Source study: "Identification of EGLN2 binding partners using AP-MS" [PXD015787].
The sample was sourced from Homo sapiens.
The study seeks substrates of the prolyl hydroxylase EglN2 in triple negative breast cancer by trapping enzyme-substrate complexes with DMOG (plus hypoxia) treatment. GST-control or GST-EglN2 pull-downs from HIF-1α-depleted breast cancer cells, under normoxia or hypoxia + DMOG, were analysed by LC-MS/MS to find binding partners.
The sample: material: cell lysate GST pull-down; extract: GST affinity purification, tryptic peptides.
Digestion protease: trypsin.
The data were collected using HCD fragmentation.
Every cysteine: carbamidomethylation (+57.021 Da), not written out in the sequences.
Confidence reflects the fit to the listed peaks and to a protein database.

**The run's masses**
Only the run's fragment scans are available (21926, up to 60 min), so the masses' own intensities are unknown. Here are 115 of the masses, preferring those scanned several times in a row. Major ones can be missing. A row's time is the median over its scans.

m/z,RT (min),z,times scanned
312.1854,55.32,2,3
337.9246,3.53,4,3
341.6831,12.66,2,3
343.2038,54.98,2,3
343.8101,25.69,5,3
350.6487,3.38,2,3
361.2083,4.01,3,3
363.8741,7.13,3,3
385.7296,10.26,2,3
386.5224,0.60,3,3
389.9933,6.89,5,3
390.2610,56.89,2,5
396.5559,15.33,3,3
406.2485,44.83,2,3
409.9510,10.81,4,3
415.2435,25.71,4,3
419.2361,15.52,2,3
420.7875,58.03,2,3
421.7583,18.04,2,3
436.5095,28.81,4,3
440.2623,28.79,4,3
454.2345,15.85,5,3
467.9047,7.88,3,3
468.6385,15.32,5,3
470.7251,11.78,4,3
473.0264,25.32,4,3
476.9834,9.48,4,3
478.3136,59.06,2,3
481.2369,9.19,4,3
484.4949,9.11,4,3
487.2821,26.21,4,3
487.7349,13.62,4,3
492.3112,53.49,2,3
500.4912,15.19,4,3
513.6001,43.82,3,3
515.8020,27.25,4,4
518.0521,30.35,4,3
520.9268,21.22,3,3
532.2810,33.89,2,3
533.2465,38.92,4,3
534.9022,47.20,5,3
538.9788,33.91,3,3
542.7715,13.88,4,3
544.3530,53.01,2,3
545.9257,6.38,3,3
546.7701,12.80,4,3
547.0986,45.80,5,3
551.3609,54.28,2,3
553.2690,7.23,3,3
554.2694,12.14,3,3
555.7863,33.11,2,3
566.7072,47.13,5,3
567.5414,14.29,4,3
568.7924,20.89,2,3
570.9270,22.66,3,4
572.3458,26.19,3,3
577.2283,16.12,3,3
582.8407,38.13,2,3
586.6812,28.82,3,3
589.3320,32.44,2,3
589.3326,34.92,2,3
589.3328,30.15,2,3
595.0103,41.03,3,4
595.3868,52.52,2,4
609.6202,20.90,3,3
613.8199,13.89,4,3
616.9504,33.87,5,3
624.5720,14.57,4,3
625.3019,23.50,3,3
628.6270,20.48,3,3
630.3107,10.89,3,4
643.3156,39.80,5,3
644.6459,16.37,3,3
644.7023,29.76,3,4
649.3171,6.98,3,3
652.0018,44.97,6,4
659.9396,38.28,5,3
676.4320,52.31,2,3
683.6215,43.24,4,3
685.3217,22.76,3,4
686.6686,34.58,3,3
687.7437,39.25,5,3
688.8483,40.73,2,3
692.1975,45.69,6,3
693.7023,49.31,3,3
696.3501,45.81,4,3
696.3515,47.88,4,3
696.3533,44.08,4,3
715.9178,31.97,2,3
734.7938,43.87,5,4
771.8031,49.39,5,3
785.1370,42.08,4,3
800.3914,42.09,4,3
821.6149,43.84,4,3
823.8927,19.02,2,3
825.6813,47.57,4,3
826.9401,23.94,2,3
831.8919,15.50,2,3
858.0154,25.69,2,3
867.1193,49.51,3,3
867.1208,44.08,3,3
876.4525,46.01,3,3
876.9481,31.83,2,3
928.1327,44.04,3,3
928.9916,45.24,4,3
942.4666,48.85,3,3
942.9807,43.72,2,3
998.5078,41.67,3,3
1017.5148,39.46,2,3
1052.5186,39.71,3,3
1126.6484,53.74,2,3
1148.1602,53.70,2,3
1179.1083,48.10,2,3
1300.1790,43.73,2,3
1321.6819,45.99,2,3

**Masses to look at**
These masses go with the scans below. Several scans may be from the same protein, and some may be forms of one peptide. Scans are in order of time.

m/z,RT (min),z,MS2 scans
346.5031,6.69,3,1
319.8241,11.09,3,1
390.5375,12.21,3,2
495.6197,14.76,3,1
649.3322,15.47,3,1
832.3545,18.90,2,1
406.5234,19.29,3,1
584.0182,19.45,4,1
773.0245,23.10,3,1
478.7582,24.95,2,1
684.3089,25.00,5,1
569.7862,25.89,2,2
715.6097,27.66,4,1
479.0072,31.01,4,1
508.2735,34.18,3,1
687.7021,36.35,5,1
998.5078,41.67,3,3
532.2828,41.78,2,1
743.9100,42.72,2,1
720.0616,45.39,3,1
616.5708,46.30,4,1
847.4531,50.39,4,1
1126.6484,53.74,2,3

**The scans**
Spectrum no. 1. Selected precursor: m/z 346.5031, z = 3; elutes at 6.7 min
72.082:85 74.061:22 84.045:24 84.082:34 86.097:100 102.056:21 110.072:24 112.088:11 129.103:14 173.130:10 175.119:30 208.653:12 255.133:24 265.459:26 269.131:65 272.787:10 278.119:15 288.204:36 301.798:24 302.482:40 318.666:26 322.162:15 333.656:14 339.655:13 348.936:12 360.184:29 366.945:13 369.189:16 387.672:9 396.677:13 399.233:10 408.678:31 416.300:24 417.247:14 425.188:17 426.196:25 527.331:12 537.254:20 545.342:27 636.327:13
First choice: TEM(ox)DEIRK [85%]; alternatively none of these [15%]
Source protein: ATP-binding cassette sub-family A member 2 (ABCA2, Q9BZC7)
Peak assignments: y1(2+) = 74.061; y3 = 416.300; y3(2+) = 208.653; y4 = 545.342; y1-H2O = 129.103; y4-H2O = 527.331; int. EIR = 399.233; E-H2O immonium = 84.045; K-NH3 immonium = 84.082; L/I immonium = 86.097; E immonium = 102.056; R-NH3 immonium = 112.088

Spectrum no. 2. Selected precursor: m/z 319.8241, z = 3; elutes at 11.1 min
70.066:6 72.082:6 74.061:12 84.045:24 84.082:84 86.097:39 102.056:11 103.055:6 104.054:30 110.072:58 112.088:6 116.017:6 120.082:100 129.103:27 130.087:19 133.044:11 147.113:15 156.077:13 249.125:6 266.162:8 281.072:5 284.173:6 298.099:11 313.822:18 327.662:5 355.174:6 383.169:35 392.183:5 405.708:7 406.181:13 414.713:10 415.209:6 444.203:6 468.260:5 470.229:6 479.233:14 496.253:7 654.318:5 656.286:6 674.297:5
First choice: EREVCHK [95%]
Source protein: Tissue-resident T-cell transcription regulator protein ZNF683 (ZNF683, Q8IZ20)
Peak assignments: y1 = 147.113; y1(2+) = 74.061; y2 = 284.173; y3 = 444.203; y6(2+) = 414.713; b5 = 674.297; b6(2+) = 406.181; y1-H2O = 129.103; y1-NH3 = 130.087; y2-H2O = 266.162; y6-H2O(2+) = 405.708; b4-H2O = 496.253; b4-NH3(2+) = 249.125; b5-H2O = 656.286; a1 = 102.056; precursor-H2O(3+) = 313.822; precursor(2+) = 479.233; V immonium = 72.082; E-H2O immonium = 84.045; K-NH3 immonium = 84.082; H immonium = 110.072; R-NH3 immonium = 112.088; C(cam) immonium = 133.044

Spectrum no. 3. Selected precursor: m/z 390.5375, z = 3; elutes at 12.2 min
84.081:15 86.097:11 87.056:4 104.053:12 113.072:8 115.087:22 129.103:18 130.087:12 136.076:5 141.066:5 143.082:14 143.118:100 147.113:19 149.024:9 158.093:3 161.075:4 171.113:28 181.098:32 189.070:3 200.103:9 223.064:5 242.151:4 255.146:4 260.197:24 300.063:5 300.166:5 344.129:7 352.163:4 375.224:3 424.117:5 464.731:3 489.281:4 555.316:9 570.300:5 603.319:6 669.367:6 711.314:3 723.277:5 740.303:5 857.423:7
First choice: QLAGQSFYQK [90%]
Source protein: Filamin-binding LIM protein 1 (FBLIM1, Q8WUP2)
Peak assignments: y1 = 147.113; y7 = 857.423; y8(2+) = 464.731; b2 = 242.151; y1-H2O = 129.103; y1-NH3 = 130.087; K-NH3 immonium = 84.081; L/I immonium = 86.097; Y immonium = 136.076

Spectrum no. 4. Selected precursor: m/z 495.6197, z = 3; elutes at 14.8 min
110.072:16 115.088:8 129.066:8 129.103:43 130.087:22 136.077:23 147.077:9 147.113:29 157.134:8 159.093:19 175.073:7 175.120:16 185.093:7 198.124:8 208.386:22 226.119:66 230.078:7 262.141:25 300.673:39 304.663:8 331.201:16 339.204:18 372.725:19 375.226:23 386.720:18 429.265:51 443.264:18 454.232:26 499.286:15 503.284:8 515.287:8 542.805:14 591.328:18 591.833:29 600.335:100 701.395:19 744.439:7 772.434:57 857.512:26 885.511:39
First choice: STAEALKAIPAEKR [70%]; alternatively none of these [30%]
Source protein: Protein mono-ADP-ribosyltransferase PARP3 (PARP3, Q9Y6F1), if the peptide is right
Peak assignments: y1 = 175.120; y4 = 503.284; y5 = 600.335; y5(2+) = 300.673; b7 = 701.395; b8 = 772.434; b8(2+) = 386.720; b9 = 885.511; b9(2+) = 443.264; b12(2+) = 591.833; a8 = 744.439

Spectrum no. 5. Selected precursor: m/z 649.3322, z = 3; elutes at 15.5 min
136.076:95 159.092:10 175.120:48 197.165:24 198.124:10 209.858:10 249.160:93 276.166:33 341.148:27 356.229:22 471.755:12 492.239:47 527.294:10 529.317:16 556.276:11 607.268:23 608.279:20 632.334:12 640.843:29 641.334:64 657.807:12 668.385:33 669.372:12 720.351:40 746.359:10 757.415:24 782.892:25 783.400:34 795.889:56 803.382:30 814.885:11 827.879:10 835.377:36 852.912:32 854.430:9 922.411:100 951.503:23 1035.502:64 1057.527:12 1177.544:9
First choice: KINPENSKLSDLDSETR [99%]
Source protein: Nuclear migration protein nudC (NUDC, Q9Y266)
Peak assignments: y1 = 175.120; y2 = 276.166; y4 = 492.239; y5 = 607.268; y6 = 720.351; y7 = 835.377; y8 = 922.411; y9 = 1035.502; y14(2+) = 795.889; y15(2+) = 852.912; b3 = 356.229; b7 = 783.400; int. NPE = 341.148; int. PENSK = 556.276

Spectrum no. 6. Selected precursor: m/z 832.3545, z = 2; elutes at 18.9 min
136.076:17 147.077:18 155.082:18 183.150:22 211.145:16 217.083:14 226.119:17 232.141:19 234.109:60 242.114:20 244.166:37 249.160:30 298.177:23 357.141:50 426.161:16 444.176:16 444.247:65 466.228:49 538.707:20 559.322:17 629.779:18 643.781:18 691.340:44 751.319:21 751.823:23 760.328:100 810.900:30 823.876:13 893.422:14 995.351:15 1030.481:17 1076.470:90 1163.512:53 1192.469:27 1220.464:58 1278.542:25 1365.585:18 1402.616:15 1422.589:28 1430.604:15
First choice: unidentified

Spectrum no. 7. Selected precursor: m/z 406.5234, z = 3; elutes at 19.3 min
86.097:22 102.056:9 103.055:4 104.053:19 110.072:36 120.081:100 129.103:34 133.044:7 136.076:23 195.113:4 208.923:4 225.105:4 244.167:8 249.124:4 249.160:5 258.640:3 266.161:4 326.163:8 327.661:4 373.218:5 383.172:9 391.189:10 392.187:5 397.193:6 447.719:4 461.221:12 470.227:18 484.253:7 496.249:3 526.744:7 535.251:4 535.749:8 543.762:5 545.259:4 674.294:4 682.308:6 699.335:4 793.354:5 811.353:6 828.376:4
First choice: unknown

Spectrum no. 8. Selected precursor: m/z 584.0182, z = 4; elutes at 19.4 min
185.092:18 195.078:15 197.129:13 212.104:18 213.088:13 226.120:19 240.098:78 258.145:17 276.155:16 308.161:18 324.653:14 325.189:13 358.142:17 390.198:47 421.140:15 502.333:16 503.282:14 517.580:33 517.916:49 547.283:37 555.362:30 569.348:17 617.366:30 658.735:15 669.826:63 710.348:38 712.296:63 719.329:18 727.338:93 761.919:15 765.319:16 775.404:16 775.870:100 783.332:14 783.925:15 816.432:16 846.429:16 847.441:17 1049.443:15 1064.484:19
First choice: KYTM(ox)GDAPDYDRSQWLNEK [90%]
Source protein: Glutathione S-transferase Mu 4 (GSTM4, Q03013) (or a close relative)
Peak assignments: y2 = 276.155; y3 = 390.198; y4 = 503.282; y10(2+) = 669.826; y11(2+) = 727.338; y12(2+) = 775.870; y12(3+) = 517.580; b6 = 712.296; b7 = 783.332; y2-H2O = 258.145; b7-H2O = 765.319; int. PD-CO = 185.092; int. PD = 213.088; int. TM(ox)GD = 421.140; y12(3+)+i = 517.916

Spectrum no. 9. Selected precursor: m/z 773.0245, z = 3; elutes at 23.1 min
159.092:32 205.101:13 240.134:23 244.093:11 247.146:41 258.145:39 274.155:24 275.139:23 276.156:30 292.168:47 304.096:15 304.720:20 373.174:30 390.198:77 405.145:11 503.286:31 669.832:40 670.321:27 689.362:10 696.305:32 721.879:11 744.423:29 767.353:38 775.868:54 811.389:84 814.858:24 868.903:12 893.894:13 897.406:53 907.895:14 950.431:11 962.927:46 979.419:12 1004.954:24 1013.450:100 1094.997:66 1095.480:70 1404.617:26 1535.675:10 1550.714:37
Compared with scan 8, the neutral mass is about 15.99 Da lighter. The peaks in common include that scan's y2, y3, y4, y10(2+) and y12(2+). Shifted by that mass: that scan's b6 to 696.305, b7 to 767.353.
First choice: KYTMGDAPDYDRSQWLNEK [99%]
Source protein: Glutathione S-transferase Mu 4 (GSTM4, Q03013) (or a close relative)
Peak assignments: y2 = 276.156; y3 = 390.198; y4 = 503.286; y5 = 689.362; y10(2+) = 669.832; y12 = 1550.714; y12(2+) = 775.868; y13(2+) = 811.389; y14(2+) = 868.903; y15(2+) = 897.406; y16(2+) = 962.927; y17(2+) = 1013.450; y18(2+) = 1094.997; b2 = 292.168; b6 = 696.305; b7 = 767.353; b9 = 979.419; b14(2+) = 814.858; b15(2+) = 907.895; y2-H2O = 258.145; y3-NH3 = 373.174; y17-NH3(2+) = 1004.954; b2-H2O = 274.155; b2-NH3 = 275.139; int. NE = 244.093; int. MGD = 304.096; int. TMGD = 405.145; W immonium = 159.092

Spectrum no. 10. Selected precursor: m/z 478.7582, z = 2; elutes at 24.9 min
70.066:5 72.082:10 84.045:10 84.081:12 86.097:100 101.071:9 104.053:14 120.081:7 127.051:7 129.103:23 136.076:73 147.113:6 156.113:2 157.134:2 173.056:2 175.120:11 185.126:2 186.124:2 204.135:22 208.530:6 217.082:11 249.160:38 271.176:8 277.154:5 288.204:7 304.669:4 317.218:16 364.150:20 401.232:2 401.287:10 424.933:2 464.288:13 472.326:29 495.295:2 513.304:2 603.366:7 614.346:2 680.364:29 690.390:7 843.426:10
First choice: LYSEFLGK [99%]
Source protein: Glutathione S-transferase Mu 1 (GSTM1, P09488) (or a close relative)
Peak assignments: y1 = 147.113; y2 = 204.135; y3 = 317.218; y4 = 464.288; y6 = 680.364; y7 = 843.426; b2 = 277.154; y1-H2O = 129.103; y2-H2O = 186.124; a2 = 249.160; int. SE = 217.082; int. SEF = 364.150; E-H2O immonium = 84.045; K-NH3 immonium = 84.081; L/I immonium = 86.097; F immonium = 120.081; Y immonium = 136.076

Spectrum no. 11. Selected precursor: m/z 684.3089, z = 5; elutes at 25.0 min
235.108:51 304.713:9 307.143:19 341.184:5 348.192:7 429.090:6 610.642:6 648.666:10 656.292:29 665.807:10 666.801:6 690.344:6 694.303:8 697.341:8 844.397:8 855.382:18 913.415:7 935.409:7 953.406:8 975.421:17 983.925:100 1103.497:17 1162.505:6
First choice: SFIPKDNQNFCVPCYEKQHAMQCVQCK via the M+1 peak [90%]
Source protein: Four and a half LIM domains protein 2 (FHL2, Q14192)
Peak assignments: y2 = 307.143; y5 = 694.303; y7 = 953.406; y13(2+) = 855.382; y14(2+) = 935.409; y15(2+) = 983.925; y15(3+) = 656.292; b2 = 235.108; b3 = 348.192; y15-NH3(2+) = 975.421; int. PKD = 341.184

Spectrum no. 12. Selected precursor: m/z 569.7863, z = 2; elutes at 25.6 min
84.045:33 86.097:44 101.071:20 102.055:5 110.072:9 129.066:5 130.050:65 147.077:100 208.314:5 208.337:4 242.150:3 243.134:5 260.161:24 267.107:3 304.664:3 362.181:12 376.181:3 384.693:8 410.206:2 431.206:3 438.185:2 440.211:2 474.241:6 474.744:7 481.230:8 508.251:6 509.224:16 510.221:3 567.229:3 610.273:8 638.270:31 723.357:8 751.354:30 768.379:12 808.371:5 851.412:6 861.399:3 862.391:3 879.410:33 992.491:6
First choice: no reliable match

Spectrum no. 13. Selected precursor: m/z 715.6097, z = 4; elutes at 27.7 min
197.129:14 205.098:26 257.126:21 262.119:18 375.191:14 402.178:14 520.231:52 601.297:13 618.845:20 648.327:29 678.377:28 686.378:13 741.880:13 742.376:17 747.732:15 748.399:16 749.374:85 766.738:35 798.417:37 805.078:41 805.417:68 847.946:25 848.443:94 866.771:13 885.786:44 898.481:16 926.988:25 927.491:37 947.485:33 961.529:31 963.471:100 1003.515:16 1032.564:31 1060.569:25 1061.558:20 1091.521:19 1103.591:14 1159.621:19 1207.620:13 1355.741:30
First choice: no reliable match

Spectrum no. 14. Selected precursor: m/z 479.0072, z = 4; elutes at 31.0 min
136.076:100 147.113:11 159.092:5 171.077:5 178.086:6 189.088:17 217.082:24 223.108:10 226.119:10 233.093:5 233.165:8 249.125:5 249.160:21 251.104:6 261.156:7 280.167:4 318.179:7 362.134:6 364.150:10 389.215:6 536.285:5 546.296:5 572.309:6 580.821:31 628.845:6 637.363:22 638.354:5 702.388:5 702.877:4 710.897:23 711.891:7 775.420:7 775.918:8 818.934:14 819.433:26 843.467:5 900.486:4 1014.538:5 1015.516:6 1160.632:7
First choice: LYSEFLGKRPWFAGNK [99%]
Source protein: Glutathione S-transferase Mu 1 (GSTM1, P09488)
Peak assignments: y1 = 147.113; y2 = 261.156; y3 = 318.179; y4 = 389.215; y5 = 536.285; y10 = 1160.632; y10(2+) = 580.821; y11(2+) = 637.363; y12(2+) = 710.897; y13(2+) = 775.420; y14(2+) = 818.934; y14(3+) = 546.296; y10-NH3(2+) = 572.309; y11-NH3(2+) = 628.845; y12-NH3(2+) = 702.388; a2 = 249.160; int. SE-CO = 189.088; int. SE = 217.082; int. YS-CO = 223.108; int. YS-H2O = 233.093; int. YS = 251.104; int. SEF = 364.150; Y immonium = 136.076; W immonium = 159.092; y13(2+)+i = 775.918; y14(2+)+i = 819.433

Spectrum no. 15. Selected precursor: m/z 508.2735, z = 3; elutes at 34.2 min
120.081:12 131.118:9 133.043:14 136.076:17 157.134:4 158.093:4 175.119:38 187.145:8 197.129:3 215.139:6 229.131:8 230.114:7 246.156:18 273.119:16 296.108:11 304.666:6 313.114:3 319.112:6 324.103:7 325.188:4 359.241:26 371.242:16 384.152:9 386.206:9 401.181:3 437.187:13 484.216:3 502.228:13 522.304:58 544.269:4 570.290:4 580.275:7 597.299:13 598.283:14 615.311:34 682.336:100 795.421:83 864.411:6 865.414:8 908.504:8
First choice: ITQSNAILCYIAR [99%]
Source protein: Glutathione S-transferase Mu 4 (GSTM4, Q03013) (or a close relative)
Peak assignments: y1 = 175.119; y2 = 246.156; y3 = 359.241; y4 = 522.304; y5 = 682.336; y6 = 795.421; y7 = 908.504; b2 = 215.139; b5 = 544.269; b6 = 615.311; y1-NH3 = 158.093; y2-NH3 = 229.131; b2-H2O = 197.129; b3-H2O = 325.188; b6-H2O = 597.299; b6-NH3 = 598.283; a2 = 187.145; int. TQ = 230.114; int. SNA = 273.119; int. CY-CO = 296.108; int. CY = 324.103; int. SNAI = 386.206; int. QSNA = 401.181; int. LCY = 437.187; C(cam) immonium = 133.043; Y immonium = 136.076

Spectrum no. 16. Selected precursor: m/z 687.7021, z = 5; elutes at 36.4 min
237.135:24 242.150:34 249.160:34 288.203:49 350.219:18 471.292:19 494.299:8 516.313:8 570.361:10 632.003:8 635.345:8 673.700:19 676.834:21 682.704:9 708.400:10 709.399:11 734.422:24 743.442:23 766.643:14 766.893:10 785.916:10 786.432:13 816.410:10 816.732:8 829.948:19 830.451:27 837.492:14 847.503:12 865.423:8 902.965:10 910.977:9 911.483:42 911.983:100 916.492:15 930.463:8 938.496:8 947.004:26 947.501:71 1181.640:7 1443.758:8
First choice: no reliable match

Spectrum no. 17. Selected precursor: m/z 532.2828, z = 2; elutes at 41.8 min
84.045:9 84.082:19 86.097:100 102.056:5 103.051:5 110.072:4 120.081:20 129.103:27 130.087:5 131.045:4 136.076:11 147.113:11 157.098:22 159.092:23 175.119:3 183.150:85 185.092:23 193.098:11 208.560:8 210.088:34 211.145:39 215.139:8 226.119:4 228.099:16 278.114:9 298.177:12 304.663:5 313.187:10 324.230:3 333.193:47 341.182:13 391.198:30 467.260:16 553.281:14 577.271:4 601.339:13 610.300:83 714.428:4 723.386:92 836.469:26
First choice: (carb)-SPLYGLQSR [90%]
Source protein: Transient receptor potential cation channel subfamily M member 5 (TRPM5, Q9NZQ8)
Peak assignments: y1 = 175.119; y6 = 723.386; y7 = 836.469; y8(2+) = 467.260; b1 = 131.045; b2 = 228.099; b3 = 341.182; b2-H2O = 210.088; a1 = 103.051; a3 = 313.187; Q-NH3 immonium = 84.045; L/I immonium = 86.097; Y immonium = 136.076

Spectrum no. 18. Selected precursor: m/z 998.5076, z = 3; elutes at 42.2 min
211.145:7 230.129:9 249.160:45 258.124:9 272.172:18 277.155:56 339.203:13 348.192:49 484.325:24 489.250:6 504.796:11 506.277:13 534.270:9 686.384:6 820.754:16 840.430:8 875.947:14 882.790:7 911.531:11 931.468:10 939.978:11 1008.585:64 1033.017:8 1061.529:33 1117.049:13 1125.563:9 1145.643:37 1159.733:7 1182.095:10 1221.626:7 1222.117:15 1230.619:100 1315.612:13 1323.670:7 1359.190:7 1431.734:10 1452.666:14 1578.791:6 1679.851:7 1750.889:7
First choice: unassigned

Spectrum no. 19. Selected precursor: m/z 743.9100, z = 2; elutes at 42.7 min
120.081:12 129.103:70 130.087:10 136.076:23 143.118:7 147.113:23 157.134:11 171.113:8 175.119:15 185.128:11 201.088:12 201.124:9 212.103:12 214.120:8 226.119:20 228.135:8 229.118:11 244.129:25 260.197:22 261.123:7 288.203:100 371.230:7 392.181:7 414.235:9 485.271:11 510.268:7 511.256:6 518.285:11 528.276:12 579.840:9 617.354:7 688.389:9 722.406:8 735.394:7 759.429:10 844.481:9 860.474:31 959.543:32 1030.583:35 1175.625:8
First choice: KAAIEAANLSEELK [60%]; alternatively none of these [40%]
Source protein: Myosin-15 (MYH15, Q9Y2K3), if the peptide is right
Peak assignments: y1 = 147.113; y2 = 260.197; y4 = 518.285; b10(2+) = 485.271; y1-H2O = 129.103; y1-NH3 = 130.087; y3-H2O = 371.230; precursor-NH3(2+) = 735.394

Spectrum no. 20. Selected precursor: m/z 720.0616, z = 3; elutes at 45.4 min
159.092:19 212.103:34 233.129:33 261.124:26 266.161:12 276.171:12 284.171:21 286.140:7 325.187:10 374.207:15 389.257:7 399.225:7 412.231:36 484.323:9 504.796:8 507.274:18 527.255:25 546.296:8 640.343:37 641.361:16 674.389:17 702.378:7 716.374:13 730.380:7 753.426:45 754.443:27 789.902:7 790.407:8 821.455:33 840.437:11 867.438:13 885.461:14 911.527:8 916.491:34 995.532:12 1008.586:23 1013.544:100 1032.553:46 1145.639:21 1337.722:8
First choice: FKLGLDFPNLPYLIDGAHK [99%]
Source protein: Glutathione S-transferase Mu 4 (GSTM4, Q03013) (or a close relative)
Peak assignments: y2 = 284.171; y4 = 412.231; y5 = 527.255; y6 = 640.343; y7 = 753.426; y8 = 916.491; y9 = 1013.544; y9(2+) = 507.274; y12 = 1337.722; y16(2+) = 885.461; b2 = 276.171; b3 = 389.257; b6 = 674.389; b7 = 821.455; b9 = 1032.553; b10 = 1145.639; y2-H2O = 266.161; y9-H2O = 995.532; int. PN = 212.103; int. PY-CO = 233.129; int. PY = 261.124; int. GLD = 286.140; int. PNL = 325.187; int. LPY = 374.207; int. LGLD = 399.225

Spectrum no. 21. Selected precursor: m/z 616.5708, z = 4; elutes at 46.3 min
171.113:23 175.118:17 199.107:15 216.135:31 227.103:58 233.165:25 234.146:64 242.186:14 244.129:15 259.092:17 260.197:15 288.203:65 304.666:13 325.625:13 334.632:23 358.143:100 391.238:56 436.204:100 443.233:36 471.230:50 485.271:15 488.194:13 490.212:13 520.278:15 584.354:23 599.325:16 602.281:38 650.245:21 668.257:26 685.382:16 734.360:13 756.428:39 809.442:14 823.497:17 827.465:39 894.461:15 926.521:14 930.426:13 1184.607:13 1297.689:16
First choice: unknown

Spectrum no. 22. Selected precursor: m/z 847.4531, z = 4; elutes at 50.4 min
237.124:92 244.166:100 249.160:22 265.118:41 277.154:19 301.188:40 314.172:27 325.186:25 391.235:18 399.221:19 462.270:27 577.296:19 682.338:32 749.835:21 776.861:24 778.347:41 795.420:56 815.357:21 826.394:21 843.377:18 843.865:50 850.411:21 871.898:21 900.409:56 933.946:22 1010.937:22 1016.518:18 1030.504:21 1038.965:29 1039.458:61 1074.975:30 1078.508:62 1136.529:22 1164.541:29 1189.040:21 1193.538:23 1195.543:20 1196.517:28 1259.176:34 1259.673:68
First choice: LGLDFPNLPYLIDGAHKITQSNAILCYIAR [60%]; alternatively none of these [40%]
Source protein: Glutathione S-transferase Mu 4 (GSTM4, Q03013) (or a close relative), if the peptide is right
Peak assignments: y5 = 682.338; y6 = 795.420; y22(2+) = 1259.176; b4 = 399.221; y22(2+)+i = 1259.673

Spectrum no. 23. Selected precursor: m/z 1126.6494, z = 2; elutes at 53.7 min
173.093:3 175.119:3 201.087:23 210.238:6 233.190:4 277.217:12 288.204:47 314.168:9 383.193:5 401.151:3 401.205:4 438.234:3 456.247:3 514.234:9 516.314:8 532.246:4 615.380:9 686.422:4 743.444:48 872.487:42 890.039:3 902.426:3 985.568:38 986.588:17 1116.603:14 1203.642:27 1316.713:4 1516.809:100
First choice: unassigned

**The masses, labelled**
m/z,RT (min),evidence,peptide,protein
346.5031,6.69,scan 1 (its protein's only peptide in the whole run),TEM(ox)DEIRK,ABCA2 (rests on one peptide)
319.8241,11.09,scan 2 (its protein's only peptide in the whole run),EREVCHK,ZNF683 (rests on one peptide)
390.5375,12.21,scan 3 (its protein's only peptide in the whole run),QLAGQSFYQK,FBLIM1 (rests on one peptide)
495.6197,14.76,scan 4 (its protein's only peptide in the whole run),STAEALKAIPAEKR (uncertain),"PARP3, if the peptide is right (rests on one peptide)"
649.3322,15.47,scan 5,KINPENSKLSDLDSETR,NUDC
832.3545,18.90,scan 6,unknown,-
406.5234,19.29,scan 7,unknown,-
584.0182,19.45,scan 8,KYTM(ox)GDAPDYDRSQWLNEK,GSTM4 (or a close relative)
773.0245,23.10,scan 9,KYTMGDAPDYDRSQWLNEK,GSTM4 (or a close relative)
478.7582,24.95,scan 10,LYSEFLGK,GSTM1 (or a close relative)
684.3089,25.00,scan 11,SFIPKDNQNFCVPCYEKQHAMQCVQCK via the M+1 peak,FHL2
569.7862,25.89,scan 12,unknown,-
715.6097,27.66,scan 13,unknown,-
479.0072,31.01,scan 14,LYSEFLGKRPWFAGNK,GSTM1
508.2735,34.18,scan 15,ITQSNAILCYIAR,GSTM4 (or a close relative)
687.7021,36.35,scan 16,unknown,-
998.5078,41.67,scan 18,unknown,-
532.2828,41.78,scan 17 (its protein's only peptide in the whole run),(carb)-SPLYGLQSR,TRPM5 (rests on one peptide)
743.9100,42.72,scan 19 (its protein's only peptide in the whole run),KAAIEAANLSEELK (uncertain),"MYH15, if the peptide is right (rests on one peptide)"
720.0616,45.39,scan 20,FKLGLDFPNLPYLIDGAHK,GSTM4 (or a close relative)
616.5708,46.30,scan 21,unknown,-
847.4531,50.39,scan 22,LGLDFPNLPYLIDGAHKITQSNAILCYIAR (uncertain),"GSTM4 (or a close relative), if the peptide is right"
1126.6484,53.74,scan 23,unknown,-

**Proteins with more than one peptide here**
- Scans 8, 9, 15 and 20: 3 peptides of Glutathione S-transferase Mu 4 (GSTM4, Q03013). These scans cover residues 32-82 of its 218 residues. Each could also come from a close relative. Scan 22 may belong here too.
- Scans 10 and 14: 2 peptides of Glutathione S-transferase Mu 1 (GSTM1, P09488). These scans cover residues 137-152 of its 218 residues. 1 of the peptides could also come from a close relative.